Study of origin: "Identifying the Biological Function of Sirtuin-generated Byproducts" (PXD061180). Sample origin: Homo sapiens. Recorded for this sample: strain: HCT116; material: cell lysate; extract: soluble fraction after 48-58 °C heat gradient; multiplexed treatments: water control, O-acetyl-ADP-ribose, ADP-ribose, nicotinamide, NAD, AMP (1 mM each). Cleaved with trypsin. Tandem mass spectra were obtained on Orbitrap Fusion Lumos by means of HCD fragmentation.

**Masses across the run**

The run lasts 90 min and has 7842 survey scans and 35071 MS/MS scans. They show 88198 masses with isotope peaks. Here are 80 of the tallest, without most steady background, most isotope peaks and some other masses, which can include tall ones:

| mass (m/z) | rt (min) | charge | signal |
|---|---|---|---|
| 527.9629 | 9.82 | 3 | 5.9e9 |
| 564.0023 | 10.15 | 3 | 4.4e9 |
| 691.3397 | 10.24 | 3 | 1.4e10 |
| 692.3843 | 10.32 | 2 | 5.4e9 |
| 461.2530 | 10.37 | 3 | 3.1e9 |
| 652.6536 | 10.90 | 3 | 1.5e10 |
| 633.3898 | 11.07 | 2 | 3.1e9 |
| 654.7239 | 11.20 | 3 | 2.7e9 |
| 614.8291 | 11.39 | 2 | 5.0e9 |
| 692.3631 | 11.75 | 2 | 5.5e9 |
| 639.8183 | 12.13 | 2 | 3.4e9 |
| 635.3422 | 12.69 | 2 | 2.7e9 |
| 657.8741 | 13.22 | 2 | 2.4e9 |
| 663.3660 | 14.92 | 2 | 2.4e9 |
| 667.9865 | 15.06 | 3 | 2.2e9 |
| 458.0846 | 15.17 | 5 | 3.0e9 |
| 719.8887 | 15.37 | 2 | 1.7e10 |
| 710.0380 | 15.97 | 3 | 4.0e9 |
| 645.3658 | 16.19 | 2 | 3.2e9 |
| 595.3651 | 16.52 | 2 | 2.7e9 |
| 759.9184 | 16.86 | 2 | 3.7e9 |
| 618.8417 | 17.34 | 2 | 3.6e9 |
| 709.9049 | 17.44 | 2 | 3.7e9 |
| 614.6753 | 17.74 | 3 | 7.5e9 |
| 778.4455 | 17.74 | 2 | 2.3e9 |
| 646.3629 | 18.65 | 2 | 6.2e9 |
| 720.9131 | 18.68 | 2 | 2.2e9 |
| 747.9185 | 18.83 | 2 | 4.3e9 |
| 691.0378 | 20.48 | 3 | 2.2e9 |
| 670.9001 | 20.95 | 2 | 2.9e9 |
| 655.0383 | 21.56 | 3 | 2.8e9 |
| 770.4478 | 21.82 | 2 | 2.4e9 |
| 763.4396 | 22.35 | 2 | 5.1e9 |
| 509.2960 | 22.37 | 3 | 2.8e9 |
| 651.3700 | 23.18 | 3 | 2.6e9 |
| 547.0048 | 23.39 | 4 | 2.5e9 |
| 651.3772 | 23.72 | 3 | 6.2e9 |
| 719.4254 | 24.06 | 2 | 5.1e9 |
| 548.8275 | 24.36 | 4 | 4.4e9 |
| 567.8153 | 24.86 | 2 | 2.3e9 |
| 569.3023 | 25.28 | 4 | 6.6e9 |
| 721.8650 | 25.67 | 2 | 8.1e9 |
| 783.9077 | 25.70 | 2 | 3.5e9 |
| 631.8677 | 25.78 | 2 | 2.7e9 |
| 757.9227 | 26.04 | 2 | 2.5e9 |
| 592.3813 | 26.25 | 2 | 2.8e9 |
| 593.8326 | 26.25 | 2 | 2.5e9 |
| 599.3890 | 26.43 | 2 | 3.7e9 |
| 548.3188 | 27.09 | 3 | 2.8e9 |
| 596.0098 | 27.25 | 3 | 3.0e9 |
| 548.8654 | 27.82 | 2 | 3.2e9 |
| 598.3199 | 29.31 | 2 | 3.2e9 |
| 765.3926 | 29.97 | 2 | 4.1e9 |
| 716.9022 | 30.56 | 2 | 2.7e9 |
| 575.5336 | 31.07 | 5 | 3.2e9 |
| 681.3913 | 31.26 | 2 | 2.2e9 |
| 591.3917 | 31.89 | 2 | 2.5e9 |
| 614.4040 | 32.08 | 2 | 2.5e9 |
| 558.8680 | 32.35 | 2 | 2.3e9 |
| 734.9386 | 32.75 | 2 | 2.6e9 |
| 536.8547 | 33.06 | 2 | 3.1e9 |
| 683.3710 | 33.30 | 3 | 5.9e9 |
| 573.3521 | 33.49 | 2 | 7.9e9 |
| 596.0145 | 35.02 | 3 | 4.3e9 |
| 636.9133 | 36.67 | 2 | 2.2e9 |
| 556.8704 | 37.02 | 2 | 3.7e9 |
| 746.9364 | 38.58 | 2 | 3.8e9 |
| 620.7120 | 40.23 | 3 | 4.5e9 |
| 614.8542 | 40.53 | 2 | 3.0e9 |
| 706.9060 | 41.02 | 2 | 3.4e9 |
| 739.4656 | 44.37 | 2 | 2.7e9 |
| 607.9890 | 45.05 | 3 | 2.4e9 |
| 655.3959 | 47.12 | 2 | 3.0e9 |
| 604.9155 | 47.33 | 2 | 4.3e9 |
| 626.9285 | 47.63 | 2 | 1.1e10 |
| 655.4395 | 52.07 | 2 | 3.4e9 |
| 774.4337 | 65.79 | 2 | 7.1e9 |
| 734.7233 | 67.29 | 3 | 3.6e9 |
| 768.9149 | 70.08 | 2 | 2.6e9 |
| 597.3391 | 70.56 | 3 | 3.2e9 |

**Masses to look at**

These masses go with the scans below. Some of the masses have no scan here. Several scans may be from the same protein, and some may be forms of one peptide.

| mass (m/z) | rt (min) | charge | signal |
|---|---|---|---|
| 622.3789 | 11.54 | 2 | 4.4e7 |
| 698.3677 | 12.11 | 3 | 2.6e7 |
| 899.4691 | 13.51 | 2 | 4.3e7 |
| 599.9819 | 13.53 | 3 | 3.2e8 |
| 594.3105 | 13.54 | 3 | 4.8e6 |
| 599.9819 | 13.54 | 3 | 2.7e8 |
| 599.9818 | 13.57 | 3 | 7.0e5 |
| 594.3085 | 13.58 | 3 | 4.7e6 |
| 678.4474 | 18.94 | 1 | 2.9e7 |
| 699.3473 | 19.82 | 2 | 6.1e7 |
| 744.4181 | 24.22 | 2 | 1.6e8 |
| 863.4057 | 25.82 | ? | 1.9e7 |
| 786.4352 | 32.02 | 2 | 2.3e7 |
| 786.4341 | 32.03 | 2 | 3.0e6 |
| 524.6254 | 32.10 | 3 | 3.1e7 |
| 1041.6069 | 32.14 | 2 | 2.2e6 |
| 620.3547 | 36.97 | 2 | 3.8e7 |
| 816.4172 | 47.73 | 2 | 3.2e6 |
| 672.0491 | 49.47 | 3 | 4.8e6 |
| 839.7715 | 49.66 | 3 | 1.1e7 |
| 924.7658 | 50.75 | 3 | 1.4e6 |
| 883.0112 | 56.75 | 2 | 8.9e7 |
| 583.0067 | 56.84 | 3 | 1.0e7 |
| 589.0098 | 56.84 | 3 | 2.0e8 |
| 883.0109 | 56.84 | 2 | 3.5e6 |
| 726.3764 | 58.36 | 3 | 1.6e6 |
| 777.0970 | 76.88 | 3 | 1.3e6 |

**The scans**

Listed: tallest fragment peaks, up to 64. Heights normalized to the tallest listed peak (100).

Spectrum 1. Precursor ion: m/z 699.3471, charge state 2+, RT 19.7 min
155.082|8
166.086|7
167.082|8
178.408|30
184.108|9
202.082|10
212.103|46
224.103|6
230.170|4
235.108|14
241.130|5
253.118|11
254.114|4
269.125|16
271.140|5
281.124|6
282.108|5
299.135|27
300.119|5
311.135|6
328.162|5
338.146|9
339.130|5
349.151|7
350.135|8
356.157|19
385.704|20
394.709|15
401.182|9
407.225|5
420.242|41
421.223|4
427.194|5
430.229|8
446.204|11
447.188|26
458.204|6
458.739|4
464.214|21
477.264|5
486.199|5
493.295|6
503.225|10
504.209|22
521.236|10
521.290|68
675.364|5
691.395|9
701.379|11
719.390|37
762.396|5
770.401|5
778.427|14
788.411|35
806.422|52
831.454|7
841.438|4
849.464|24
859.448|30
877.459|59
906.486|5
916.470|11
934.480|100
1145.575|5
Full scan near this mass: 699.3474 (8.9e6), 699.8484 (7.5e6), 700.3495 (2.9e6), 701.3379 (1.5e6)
Proposed peptides:
#1 [TMTpro]-DTPTSAGPNSF	0.99
Assignments:
166.086,y1 +F
253.118,y2 +S
464.214,y4 +PN
521.236,y5 +G
420.242,b1 +[TMTpro]-D
521.290,b2 +T
719.390,b4 +PT
806.422,b5 +S
877.459,b6 +A
934.480,b7 +G
1145.575,b9 +PN
235.108,y2-H2O
349.151,y3-H2O
350.135,y3-NH3
446.204,y4-H2O
447.188,y4-NH3
503.225,y5-H2O
504.209,y5-NH3
701.379,b4-H2O
788.411,b5-H2O
859.448,b6-H2O
916.470,b7-H2O
493.295,a2
691.395,a4
778.427,a5
849.464,a6
906.486,a7
155.082,internal GP
184.108,internal PN-CO
202.082,internal NS
212.103,internal PN
269.125,internal GPN
281.124,internal PNS-H2O
299.135,internal PNS
356.157,internal GPNS

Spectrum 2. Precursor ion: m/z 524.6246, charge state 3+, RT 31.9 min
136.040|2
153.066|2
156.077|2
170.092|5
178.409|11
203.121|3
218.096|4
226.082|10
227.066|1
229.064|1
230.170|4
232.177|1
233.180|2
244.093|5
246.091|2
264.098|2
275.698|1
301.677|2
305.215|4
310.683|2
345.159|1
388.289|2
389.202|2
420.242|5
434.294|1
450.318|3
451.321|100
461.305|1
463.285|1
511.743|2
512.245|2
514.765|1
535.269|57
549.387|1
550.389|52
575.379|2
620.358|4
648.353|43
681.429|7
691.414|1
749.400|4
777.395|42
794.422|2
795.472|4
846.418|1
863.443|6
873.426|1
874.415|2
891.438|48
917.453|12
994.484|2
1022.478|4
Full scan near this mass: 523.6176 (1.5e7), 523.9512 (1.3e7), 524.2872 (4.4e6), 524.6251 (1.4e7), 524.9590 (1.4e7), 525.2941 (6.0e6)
Proposed peptides:
#1 [TMTpro]-DDIENMVK[TMTpro]	0.99
Assignments:
451.321,y1 +K[TMTpro]
550.389,y2 +V
275.698,y2++
681.429,y3 +M
795.472,y4 +N
420.242,b1 +[TMTpro]-D
535.269,b2 +D
648.353,b3 +I
777.395,b4 +E
891.438,b5 +N
1022.478,b6 +M
434.294,y1-NH3
873.426,b5-H2O
874.415,b5-NH3
620.358,a3
749.400,a4
863.443,a5
994.484,a6
218.096,internal NM-CO
226.082,internal EN-H2O
244.093,internal EN
246.091,internal NM
345.159,internal NMV
305.215,intact tag

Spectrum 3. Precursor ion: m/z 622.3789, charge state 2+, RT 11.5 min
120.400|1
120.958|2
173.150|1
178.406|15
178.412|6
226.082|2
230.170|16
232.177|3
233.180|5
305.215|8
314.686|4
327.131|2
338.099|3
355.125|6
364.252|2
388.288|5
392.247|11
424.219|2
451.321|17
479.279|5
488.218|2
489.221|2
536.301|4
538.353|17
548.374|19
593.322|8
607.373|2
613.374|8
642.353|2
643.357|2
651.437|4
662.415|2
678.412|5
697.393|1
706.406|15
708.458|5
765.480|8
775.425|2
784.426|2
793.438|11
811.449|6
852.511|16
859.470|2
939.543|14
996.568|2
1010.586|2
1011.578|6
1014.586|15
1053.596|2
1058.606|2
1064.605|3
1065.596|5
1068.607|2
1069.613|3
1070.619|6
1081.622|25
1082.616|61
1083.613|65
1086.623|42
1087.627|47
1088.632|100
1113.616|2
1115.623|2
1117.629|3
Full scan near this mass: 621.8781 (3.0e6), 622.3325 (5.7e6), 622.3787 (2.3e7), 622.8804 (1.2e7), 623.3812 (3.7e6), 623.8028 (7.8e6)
Proposed peptides:
#1 [TMTpro]-SSGGLSK[TMTpro]	0.99
Assignments:
451.321,y1 +K[TMTpro]
538.353,y2 +S
651.437,y3 +L
708.458,y4 +G
765.480,y5 +G
852.511,y6 +S
392.247,b1 +[TMTpro]-S
479.279,b2 +S
536.301,b3 +G
593.322,b4 +G
706.406,b5 +L
793.438,b6 +S
775.425,b6-H2O
364.252,a1
678.412,a5
613.374,precursor-H2O++
305.215,intact tag

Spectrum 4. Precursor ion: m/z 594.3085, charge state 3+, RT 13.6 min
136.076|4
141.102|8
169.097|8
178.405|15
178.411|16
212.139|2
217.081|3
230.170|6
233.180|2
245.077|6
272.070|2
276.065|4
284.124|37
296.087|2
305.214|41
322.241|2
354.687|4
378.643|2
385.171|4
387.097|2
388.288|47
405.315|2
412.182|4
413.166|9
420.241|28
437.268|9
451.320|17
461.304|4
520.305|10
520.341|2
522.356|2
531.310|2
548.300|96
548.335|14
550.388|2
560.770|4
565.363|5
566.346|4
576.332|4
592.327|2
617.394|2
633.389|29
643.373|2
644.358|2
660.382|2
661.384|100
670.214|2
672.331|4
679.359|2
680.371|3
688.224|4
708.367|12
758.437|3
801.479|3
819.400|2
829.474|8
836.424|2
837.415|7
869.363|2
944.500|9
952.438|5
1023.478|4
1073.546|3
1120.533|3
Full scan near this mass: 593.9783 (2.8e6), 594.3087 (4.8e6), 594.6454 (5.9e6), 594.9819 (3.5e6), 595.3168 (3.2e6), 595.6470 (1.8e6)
Proposed peptides:
#1 [TMTpro]-DQLPADEC[Carbamidomethyl]N[Ammonia-loss]K[TMTpro]	0.75
Assignments:
451.320,y1 +K[TMTpro]
548.335,y2 +N[Ammonia-loss]
708.367,y3 +C[Carbamidomethyl]
354.687,y3++
837.415,y4 +E
952.438,y5 +D
1023.478,y6 +A
1120.533,y7 +P
560.770,y7++
420.241,b1 +[TMTpro]-D
548.300,b2 +Q
661.384,b3 +L
758.437,b4 +P
829.474,b5 +A
944.500,b6 +D
1073.546,b7 +E
531.310,y2-NH3
819.400,y4-H2O
672.331,y9-H2O++
643.373,b3-H2O
644.358,b3-NH3
520.305,a2
633.389,a3
801.479,a5
141.102,internal PA-CO
169.097,internal PA
217.081,internal DE-CO
245.077,internal DE
284.124,internal PAD
387.097,internal EC[Carbamidomethyl]N[Ammonia-loss]
413.166,internal PADE
670.214,internal PADEC[Carbamidomethyl]N[Ammonia-loss]
305.214,intact tag

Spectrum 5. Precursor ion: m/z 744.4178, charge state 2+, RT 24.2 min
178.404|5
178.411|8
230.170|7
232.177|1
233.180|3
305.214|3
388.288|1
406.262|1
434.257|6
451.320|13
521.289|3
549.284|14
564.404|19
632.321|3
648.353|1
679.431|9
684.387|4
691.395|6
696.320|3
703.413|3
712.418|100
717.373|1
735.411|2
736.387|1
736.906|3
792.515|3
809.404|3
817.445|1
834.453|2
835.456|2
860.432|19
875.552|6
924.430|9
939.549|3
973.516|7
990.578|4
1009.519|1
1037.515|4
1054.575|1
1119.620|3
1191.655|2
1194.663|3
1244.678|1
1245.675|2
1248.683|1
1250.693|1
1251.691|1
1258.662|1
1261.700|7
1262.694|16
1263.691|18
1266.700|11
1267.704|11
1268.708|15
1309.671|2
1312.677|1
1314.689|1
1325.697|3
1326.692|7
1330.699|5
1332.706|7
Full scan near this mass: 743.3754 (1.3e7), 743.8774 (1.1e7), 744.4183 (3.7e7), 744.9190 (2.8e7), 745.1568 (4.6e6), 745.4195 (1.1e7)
Proposed peptides:
#1 [TMTpro]-EDM[Oxidation]IDIK[TMTpro]	0.99
Assignments:
451.320,y1 +K[TMTpro]
564.404,y2 +I
679.431,y3 +D
792.515,y4 +I
939.549,y5 +M[Oxidation]
1054.575,y6 +D
434.257,b1 +[TMTpro]-E
549.284,b2 +D
696.320,b3 +M[Oxidation]
809.404,b4 +I
924.430,b5 +D
1037.515,b6 +I
875.552,y5-CH4SO
990.578,y6-CH4SO
632.321,b3-CH4SO
860.432,b5-CH4SO
973.516,b6-CH4SO
406.262,a1
521.289,a2
1009.519,a6
712.418,precursor-CH4SO++
735.411,precursor-H2O++
305.214,intact tag

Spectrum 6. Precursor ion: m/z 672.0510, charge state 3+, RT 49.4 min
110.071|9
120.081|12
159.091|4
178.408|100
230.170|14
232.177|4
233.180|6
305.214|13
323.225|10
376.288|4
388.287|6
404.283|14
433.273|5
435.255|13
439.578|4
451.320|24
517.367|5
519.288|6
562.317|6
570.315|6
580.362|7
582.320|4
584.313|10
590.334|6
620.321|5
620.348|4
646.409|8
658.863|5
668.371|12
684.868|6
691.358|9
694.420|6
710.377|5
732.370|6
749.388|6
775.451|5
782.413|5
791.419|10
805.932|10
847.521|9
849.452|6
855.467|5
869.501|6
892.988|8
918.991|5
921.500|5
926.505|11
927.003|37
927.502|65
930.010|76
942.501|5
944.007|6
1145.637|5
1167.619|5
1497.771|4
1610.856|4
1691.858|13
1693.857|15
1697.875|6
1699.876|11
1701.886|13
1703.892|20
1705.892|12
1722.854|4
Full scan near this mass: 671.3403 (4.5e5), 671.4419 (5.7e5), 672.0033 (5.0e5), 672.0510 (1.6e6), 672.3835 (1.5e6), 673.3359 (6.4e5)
Proposed peptides:
#1 [TMTpro]-VIEEQLEPAVEK[TMTpro] plus a sodium ion in place of a proton (+21.982 Da), site not determined	0.90
Assignments:
451.320,y1 +K[TMTpro]
580.362,y2 +E
847.521,y5 +PAV
620.348,y8++ +QLE[Cation:Na]
684.868,y9++ +E
1497.771,y10 +E
749.388,y10++
1610.856,y11 +I
805.932,y11++
404.283,b1 +[TMTpro]-V
517.367,b2 +I
646.409,b3 +E
775.451,b4 +E
1167.619,b7 +QLE[Cation:Na]
376.288,a1
305.214,intact tag

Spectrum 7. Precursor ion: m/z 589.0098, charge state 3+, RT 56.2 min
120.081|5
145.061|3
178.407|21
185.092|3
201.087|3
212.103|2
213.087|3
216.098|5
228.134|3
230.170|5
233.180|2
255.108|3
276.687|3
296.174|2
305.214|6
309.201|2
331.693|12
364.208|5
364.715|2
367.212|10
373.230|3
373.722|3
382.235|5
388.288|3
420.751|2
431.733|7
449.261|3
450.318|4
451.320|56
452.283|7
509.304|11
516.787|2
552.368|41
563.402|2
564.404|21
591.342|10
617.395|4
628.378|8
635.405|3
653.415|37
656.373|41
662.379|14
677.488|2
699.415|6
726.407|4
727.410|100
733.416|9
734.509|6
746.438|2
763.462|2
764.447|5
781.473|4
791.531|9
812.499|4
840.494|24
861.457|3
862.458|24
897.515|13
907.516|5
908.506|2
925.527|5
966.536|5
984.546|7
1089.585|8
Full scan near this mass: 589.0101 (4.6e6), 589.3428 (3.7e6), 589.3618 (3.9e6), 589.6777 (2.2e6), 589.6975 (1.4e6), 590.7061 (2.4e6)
Proposed peptides:
#1 [TMTpro]-FGFAIGSQTTK[TMTpro]	0.99
Assignments:
451.320,y1 +K[TMTpro]
552.368,y2 +T
276.687,y2++
653.415,y3 +T
781.473,y4 +Q
925.527,y6 +GS
452.283,b1 +[TMTpro]-F
509.304,b2 +G
656.373,b3 +F
727.410,b4 +A
840.494,b5 +I
897.515,b6 +G
984.546,b7 +S
635.405,y3-H2O
763.462,y4-H2O
764.447,y4-NH3
382.235,y4-H2O++
907.516,y6-H2O
908.506,y6-NH3
966.536,b7-H2O
628.378,a3
699.415,a4
812.499,a5
145.061,internal GS
216.098,internal SQ
120.081,immonium F
305.214,intact tag

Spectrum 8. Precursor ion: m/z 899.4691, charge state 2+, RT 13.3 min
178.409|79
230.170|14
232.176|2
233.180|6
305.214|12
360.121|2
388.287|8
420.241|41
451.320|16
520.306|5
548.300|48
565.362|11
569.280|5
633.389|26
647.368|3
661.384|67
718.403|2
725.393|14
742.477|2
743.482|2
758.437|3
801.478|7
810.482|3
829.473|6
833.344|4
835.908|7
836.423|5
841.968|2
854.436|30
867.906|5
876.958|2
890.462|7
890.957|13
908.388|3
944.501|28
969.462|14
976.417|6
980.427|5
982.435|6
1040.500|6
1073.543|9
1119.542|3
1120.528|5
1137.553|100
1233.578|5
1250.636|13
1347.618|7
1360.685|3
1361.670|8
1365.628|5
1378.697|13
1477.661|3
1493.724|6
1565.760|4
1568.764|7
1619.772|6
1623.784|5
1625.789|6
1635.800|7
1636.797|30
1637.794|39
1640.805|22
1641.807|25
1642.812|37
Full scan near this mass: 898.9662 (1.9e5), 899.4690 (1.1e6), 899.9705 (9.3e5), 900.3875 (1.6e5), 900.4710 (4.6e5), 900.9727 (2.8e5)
Proposed peptides:
#1 [TMTpro]-DQLPADEC[Carbamidomethyl]NK[TMTpro]	0.99
Assignments:
451.320,y1 +K[TMTpro]
565.362,y2 +N
725.393,y3 +C[Carbamidomethyl]
854.436,y4 +E
969.462,y5 +D
1040.500,y6 +A
1137.553,y7 +P
569.280,y7++
1250.636,y8 +L
1378.697,y9 +Q
420.241,b1 +[TMTpro]-D
548.300,b2 +Q
661.384,b3 +L
758.437,b4 +P
829.473,b5 +A
944.501,b6 +D
1073.543,b7 +E
1233.578,b8 +C[Carbamidomethyl]
1347.618,b9 +N
836.423,y4-H2O
1119.542,y7-H2O
1120.528,y7-NH3
1360.685,y9-H2O
1361.670,y9-NH3
520.306,a2
633.389,a3
801.478,a5
890.462,precursor-H2O++
890.957,precursor-NH3++
305.214,intact tag

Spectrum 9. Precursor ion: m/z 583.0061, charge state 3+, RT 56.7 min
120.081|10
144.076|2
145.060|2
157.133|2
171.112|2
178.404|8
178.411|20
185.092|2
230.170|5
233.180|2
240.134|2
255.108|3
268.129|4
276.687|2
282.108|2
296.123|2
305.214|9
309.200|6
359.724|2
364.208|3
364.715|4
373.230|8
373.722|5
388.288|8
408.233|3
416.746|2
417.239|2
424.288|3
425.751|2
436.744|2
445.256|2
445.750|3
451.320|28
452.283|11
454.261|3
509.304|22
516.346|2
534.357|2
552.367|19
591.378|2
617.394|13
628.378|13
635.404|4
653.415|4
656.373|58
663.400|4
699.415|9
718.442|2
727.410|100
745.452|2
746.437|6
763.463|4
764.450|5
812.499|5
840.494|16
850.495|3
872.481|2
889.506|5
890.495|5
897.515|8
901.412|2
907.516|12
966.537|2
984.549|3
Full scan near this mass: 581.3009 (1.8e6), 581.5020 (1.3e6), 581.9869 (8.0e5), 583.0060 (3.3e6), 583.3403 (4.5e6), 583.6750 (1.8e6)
Against scan 7, this peptide measures about 18.01 Da lighter. Shared peaks include that scan's b3, b4, b5, b6, b7, y1, y2 and y2++. Moved by the same mass: that scan's y3 to 635.404, y4 to 763.463, y6 to 907.516.
Proposed peptides:
#1 [TMTpro]-FGFAIGSQT[Dehydrated]TK[TMTpro]	0.80
#2 [TMTpro]-FGFAIGSQTT[Dehydrated]K[TMTpro]	0.05
Same sequence; the site is what is uncertain.
Assignments (first sequence):
451.320,y1 +K[TMTpro]
552.367,y2 +T
276.687,y2++
635.404,y3 +T[Dehydrated]
763.463,y4 +Q
850.495,y5 +S
425.751,y5++
907.516,y6 +G
454.261,y6++
452.283,b1 +[TMTpro]-F
509.304,b2 +G
656.373,b3 +F
727.410,b4 +A
840.494,b5 +I
897.515,b6 +G
984.549,b7 +S
534.357,y2-H2O
617.394,y3-H2O
309.200,y3-H2O++
745.452,y4-H2O
746.437,y4-NH3
373.230,y4-H2O++
373.722,y4-NH3++
416.746,y5-H2O++
417.239,y5-NH3++
889.506,y6-H2O
890.495,y6-NH3
445.256,y6-H2O++
445.750,y6-NH3++
966.537,b7-H2O
424.288,a1
628.378,a3
699.415,a4
812.499,a5
145.060,internal GS
171.112,internal IG
185.092,internal T[Dehydrated]T
120.081,immonium F
305.214,intact tag

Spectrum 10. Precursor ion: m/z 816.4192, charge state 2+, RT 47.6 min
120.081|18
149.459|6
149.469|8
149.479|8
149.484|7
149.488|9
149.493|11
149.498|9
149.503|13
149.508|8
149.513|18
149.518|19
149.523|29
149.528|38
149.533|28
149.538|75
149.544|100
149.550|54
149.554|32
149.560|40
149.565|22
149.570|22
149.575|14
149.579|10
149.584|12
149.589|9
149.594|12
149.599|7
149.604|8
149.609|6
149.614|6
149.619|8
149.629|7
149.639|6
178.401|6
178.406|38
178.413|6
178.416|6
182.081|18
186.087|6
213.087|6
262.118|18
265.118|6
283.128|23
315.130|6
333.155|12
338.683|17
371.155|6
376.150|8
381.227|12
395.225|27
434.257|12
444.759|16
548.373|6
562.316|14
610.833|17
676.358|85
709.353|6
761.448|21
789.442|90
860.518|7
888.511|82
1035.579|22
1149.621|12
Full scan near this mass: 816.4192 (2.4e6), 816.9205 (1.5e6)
Proposed peptides:
#1 [TMTpro]-EQNIVFNAETY	0.99
Assignments:
182.081,y1 +Y
283.128,y2 +T
434.257,b1 +[TMTpro]-E
562.316,b2 +Q
676.358,b3 +N
789.442,b4 +I
888.511,b5 +V
1035.579,b6 +F
1149.621,b7 +N
265.118,y2-H2O
761.448,a4
860.518,a5
315.130,internal NAE
333.155,internal FNA
120.081,immonium F

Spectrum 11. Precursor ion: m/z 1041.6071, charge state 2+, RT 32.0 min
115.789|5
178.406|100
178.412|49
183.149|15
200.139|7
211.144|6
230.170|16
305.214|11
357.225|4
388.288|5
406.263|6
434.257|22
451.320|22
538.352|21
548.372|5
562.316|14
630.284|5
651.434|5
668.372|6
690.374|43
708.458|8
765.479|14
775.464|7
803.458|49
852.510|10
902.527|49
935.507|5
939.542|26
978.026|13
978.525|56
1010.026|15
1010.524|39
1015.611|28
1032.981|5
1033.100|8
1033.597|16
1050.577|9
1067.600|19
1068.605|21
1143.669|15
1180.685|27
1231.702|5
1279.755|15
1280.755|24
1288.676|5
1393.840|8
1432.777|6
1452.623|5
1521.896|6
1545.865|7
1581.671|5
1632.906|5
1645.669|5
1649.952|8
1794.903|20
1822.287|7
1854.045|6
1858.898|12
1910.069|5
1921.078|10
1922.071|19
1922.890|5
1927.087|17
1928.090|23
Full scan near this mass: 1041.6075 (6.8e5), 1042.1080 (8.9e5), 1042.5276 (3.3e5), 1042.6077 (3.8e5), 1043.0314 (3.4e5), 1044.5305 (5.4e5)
Relative to scan 3, this peptide measures about 838.46 Da heavier. Shared peaks include that scan's y1, y2, y3, y4, y5 and y6.
Proposed peptides:
#1 [TMTpro]-EQQIVIQSSGGLSK[TMTpro]	0.99
Assignments:
451.320,y1 +K[TMTpro]
538.352,y2 +S
651.434,y3 +L
708.458,y4 +G
765.479,y5 +G
852.510,y6 +S
939.542,y7 +S
1067.600,y8 +Q
1180.685,y9 +I
1279.755,y10 +V
434.257,b1 +[TMTpro]-E
562.316,b2 +Q
690.374,b3 +Q
803.458,b4 +I
902.527,b5 +V
1015.611,b6 +I
1143.669,b7 +Q
1050.577,y8-NH3
406.263,a1
775.464,a4
1033.100,precursor-NH3++
305.214,intact tag
1033.597,precursor-NH3++ isotope
1068.605,y8 isotope

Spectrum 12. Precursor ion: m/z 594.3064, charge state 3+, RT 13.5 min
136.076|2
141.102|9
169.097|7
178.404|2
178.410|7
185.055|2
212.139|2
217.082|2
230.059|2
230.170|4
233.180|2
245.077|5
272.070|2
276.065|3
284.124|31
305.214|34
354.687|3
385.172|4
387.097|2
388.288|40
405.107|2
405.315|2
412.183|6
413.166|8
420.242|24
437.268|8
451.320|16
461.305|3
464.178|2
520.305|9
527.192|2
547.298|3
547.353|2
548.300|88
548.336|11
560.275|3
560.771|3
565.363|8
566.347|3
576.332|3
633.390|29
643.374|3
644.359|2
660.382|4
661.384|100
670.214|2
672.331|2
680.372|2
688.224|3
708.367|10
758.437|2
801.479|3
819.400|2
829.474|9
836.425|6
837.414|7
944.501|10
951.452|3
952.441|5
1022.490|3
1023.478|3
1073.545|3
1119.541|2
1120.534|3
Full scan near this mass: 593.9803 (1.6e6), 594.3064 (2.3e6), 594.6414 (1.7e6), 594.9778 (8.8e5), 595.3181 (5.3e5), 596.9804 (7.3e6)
Compared with scan 8, this peptide measures about 17.03 Da lighter. Recurring here: that scan's b1, b2, b3, b4, b5, b6, b7 and y1. Shifted by that mass: that scan's y2 to 548.336, y3 to 708.367, y4 to 837.414, y5 to 952.441, y6 to 1023.478.
Proposed peptides:
#1 [TMTpro]-DQLPADEC[Carbamidomethyl]N[Ammonia-loss]K[TMTpro]	0.75
Assignments:
451.320,y1 +K[TMTpro]
548.336,y2 +N[Ammonia-loss]
708.367,y3 +C[Carbamidomethyl]
354.687,y3++
837.414,y4 +E
952.441,y5 +D
1023.478,y6 +A
1120.534,y7 +P
560.771,y7++
420.242,b1 +[TMTpro]-D
548.300,b2 +Q
661.384,b3 +L
758.437,b4 +P
829.474,b5 +A
944.501,b6 +D
1073.545,b7 +E
819.400,y4-H2O
672.331,y9-H2O++
643.374,b3-H2O
644.359,b3-NH3
520.305,a2
633.390,a3
801.479,a5
141.102,internal PA-CO
169.097,internal PA
217.082,internal DE-CO
245.077,internal DE
284.124,internal PAD
387.097,internal EC[Carbamidomethyl]N[Ammonia-loss]
405.107,internal DEC[Carbamidomethyl]
413.166,internal PADE
670.214,internal PADEC[Carbamidomethyl]N[Ammonia-loss]
305.214,intact tag

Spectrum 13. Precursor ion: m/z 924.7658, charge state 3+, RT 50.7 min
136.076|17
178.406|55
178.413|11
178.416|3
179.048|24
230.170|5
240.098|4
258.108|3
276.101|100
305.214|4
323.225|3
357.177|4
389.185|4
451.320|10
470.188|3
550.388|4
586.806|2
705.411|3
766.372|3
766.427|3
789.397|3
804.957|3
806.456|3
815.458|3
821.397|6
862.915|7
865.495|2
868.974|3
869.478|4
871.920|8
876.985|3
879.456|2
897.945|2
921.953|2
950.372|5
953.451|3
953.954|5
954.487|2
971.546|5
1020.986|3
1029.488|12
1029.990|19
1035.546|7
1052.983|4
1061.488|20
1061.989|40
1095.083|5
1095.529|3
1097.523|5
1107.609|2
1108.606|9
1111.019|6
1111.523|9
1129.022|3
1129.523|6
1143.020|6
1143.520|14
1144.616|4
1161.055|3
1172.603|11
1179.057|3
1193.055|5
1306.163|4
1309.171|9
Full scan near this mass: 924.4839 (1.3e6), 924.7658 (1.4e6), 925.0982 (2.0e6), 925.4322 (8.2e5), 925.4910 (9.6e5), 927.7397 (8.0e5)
Proposed peptides:
#1 [TMTpro]-GM[Oxidation]QELGVHPDQETYTDYVIPC[Carbamidomethyl]	0.99
Assignments:
179.048,y1 +C[Carbamidomethyl]
276.101,y2 +P
389.185,y3 +I
766.372,b4
879.456,b5 +L
1035.546,b7 +GV
1172.603,b8 +H
586.806,b8++
821.397,b12++
871.920,b13++ +T
953.451,b14++ +Y
1061.488,b16++ +TD
1143.020,b17++ +Y
815.458,b5-CH4SO
971.546,b7-CH4SO
1108.606,b8-CH4SO
862.915,b13-H2O++
1052.983,b16-NH3++
1144.616,a8
240.098,internal QE-H2O
258.108,internal QE
470.188,internal PDQE
136.076,immonium Y
305.214,intact tag
953.954,b14++ isotope
1061.989,b16++ isotope
1143.520,b17++ isotope

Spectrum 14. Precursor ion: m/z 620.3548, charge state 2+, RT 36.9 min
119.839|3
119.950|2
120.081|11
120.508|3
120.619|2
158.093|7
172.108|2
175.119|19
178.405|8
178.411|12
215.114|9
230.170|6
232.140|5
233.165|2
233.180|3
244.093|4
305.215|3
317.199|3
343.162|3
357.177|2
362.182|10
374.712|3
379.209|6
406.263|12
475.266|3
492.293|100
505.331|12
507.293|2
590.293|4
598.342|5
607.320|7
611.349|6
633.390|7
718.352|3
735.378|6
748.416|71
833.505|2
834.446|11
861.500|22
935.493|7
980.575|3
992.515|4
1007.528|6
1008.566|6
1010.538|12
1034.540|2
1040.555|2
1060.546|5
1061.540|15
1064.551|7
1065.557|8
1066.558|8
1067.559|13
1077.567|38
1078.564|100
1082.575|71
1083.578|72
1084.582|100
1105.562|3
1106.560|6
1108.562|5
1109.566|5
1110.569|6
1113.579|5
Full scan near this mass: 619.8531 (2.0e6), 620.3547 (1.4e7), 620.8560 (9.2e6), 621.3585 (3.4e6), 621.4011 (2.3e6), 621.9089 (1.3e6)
Proposed peptides:
#1 [TMTpro]-TVQDLFGR	0.99
Assignments:
175.119,y1 +R
232.140,y2 +G
379.209,y3 +F
492.293,y4 +L
607.320,y5 +D
735.378,y6 +Q
834.446,y7 +V
406.263,b1 +[TMTpro]-T
505.331,b2 +V
633.390,b3 +Q
748.416,b4 +D
861.500,b5 +L
1008.566,b6 +F
158.093,y1-NH3
215.114,y2-NH3
362.182,y3-NH3
475.266,y4-NH3
590.293,y5-NH3
718.352,y6-NH3
833.505,a5
980.575,a6
611.349,precursor-H2O++
343.162,internal VQD
357.177,internal QDL
120.081,immonium F
305.215,intact tag

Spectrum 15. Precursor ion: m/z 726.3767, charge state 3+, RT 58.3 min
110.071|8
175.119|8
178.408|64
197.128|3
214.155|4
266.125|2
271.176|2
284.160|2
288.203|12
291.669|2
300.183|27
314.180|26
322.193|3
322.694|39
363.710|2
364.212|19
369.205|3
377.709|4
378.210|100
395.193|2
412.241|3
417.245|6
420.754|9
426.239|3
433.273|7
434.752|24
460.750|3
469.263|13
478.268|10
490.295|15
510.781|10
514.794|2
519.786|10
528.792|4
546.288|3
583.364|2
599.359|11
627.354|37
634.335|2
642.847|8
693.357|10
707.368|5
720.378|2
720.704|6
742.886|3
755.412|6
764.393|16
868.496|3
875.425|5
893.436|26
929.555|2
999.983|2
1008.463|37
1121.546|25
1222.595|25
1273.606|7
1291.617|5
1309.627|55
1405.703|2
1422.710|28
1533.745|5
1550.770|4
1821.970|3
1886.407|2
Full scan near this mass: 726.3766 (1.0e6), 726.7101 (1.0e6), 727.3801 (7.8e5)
Proposed peptides:
#1 [TMTpro]-QGHQLSTLDEAFEELR	0.99
Assignments:
175.119,y1 +R
288.203,y2 +L
417.245,y3 +E
546.288,y4 +E
693.357,y5 +F
764.393,y6 +A
893.436,y7 +E
1008.463,y8 +D
1121.546,y9 +L
1222.595,y10 +T
1309.627,y11 +S
1422.710,y12 +L
1550.770,y13 +Q
433.273,b1 +[TMTpro]-Q
490.295,b2 +G
627.354,b3 +H
314.180,b3++
755.412,b4 +Q
378.210,b4++
868.496,b5 +L
434.752,b5++
478.268,b6++ +S
528.792,b7++ +T
642.847,b9++ +LD
707.368,b10++ +E
742.886,b11++ +A
271.176,y2-NH3
875.425,y7-H2O
1291.617,y11-H2O
1533.745,y13-NH3
369.205,b4-H2O++
426.239,b5-NH3++
469.263,b6-H2O++
519.786,b7-H2O++
634.335,b9-NH3++
599.359,a3
720.378,precursor-H2O+++
720.704,precursor-NH3+++
266.125,internal HQ
110.071,immonium H

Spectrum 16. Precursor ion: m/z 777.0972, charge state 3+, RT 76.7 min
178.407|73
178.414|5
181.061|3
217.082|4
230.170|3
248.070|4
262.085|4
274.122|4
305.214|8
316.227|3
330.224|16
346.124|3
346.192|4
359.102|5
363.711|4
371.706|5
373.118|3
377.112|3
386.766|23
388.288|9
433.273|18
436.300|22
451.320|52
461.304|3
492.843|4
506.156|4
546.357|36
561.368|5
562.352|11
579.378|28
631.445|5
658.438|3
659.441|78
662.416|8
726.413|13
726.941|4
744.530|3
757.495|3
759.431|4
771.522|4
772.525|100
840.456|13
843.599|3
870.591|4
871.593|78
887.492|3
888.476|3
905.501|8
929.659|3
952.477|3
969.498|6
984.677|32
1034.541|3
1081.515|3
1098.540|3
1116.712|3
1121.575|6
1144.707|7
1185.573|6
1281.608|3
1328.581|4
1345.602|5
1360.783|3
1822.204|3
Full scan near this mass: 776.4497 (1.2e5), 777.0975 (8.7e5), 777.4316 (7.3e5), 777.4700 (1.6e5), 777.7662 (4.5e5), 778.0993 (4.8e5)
Proposed peptides:
#1 [TMTpro]-QLILVLC[Carbamidomethyl]SEENM[Oxidation]QK[TMTpro]	0.99
Assignments:
451.320,y1 +K[TMTpro]
579.378,y2 +Q
726.413,y3 +M[Oxidation]
363.711,y3++
840.456,y4 +N
969.498,y5 +E
1098.540,y6 +E
1185.573,y7 +S
1345.602,y8 +C[Carbamidomethyl]
433.273,b1 +[TMTpro]-Q
546.357,b2 +L
659.441,b3 +I
772.525,b4 +L
871.593,b5 +V
984.677,b6 +L
1144.707,b7 +C[Carbamidomethyl]
1360.783,b9 +SE
561.368,y2-H2O
562.352,y2-NH3
662.416,y3-CH4SO
905.501,y5-CH4SO
952.477,y5-NH3
1034.541,y6-CH4SO
1081.515,y6-NH3
1121.575,y7-CH4SO
1281.608,y8-CH4SO
1328.581,y8-NH3
631.445,a3
744.530,a4
843.599,a5
1116.712,a7
217.082,internal SE
248.070,internal C[Carbamidomethyl]S
262.085,internal NM[Oxidation]
274.122,internal LC[Carbamidomethyl]
346.124,internal SEE
359.102,internal C[Carbamidomethyl]SE-H2O
377.112,internal C[Carbamidomethyl]SE
506.156,internal C[Carbamidomethyl]SEE
305.214,intact tag

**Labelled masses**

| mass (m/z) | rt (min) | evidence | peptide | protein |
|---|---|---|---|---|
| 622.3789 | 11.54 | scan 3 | [TMTpro]-SSGGLSK[TMTpro] | HSPA9 |
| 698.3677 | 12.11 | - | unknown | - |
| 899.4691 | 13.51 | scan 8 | [TMTpro]-DQLPADEC[Carbamidomethyl]NK[TMTpro] | HSPA9 |
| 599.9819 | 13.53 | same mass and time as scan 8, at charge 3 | [TMTpro]-DQLPADEC[Carbamidomethyl]NK[TMTpro] | HSPA9 |
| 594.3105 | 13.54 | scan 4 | [TMTpro]-DQLPADEC[Carbamidomethyl]N[Ammonia-loss]K[TMTpro] (uncertain) | HSPA9, if the peptide is right |
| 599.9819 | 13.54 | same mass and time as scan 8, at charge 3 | [TMTpro]-DQLPADEC[Carbamidomethyl]NK[TMTpro] | HSPA9 |
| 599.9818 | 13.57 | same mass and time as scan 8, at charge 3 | [TMTpro]-DQLPADEC[Carbamidomethyl]NK[TMTpro] | HSPA9 |
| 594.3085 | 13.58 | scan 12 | [TMTpro]-DQLPADEC[Carbamidomethyl]N[Ammonia-loss]K[TMTpro] (uncertain) | HSPA9, if the peptide is right |
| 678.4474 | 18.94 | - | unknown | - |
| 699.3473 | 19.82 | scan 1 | [TMTpro]-DTPTSAGPNSF | PCNP |
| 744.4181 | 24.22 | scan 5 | [TMTpro]-EDM[Oxidation]IDIK[TMTpro] | RAB6A |
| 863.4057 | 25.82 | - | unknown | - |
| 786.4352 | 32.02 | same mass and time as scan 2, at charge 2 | [TMTpro]-DDIENMVK[TMTpro] | HSPA9 |
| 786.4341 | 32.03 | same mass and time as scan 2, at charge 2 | [TMTpro]-DDIENMVK[TMTpro] | HSPA9 |
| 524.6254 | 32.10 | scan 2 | [TMTpro]-DDIENMVK[TMTpro] | HSPA9 |
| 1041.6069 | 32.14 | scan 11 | [TMTpro]-EQQIVIQSSGGLSK[TMTpro] | HSPA9 |
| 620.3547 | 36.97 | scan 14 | [TMTpro]-TVQDLFGR | HSPA9 |
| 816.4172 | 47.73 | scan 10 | [TMTpro]-EQNIVFNAETY | LRPPRC |
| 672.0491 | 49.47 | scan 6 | [TMTpro]-VIEEQLEPAVEK[TMTpro] + a sodium ion in place of a proton (+21.982 Da) (site open) | LRPPRC |
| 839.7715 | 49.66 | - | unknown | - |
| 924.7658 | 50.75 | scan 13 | [TMTpro]-GM[Oxidation]QELGVHPDQETYTDYVIPC[Carbamidomethyl] | LRPPRC |
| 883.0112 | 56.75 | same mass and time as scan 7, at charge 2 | [TMTpro]-FGFAIGSQTTK[TMTpro] | PCNP |
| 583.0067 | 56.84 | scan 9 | [TMTpro]-FGFAIGSQT[Dehydrated]TK[TMTpro] (site uncertain) | PCNP |
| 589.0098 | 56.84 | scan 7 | [TMTpro]-FGFAIGSQTTK[TMTpro] | PCNP |
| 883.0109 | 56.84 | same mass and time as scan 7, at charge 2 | [TMTpro]-FGFAIGSQTTK[TMTpro] | PCNP |
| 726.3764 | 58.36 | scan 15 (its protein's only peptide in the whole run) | [TMTpro]-QGHQLSTLDEAFEELR | TRIM44 (rests on one peptide) |
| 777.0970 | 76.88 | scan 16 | [TMTpro]-QLILVLC[Carbamidomethyl]SEENM[Oxidation]QK[TMTpro] | LRPPRC |

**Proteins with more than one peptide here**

- Scans 1, 7 and 9: 2 peptides of PEST proteolytic signal-containing nuclear protein (PCNP, Q8WW12). These scans cover residues 71-81 and 138-148 of its 178 residues.
- Scans 2, 3, 8, 11 and 14: 5 peptides of Stress-70 protein, mitochondrial (HSPA9, P38646). These scans cover residues 398-405, 542-563 and 601-610 of its 679 residues. Scans 4 and 12 may belong here too.
- Scans 6, 10, 13 and 16: 4 peptides of Leucine-rich PPR motif-containing protein, mitochondrial (LRPPRC, P42704). These scans cover residues 464-484, 684-697, 1060-1070 and 1225-1236 of its 1394 residues.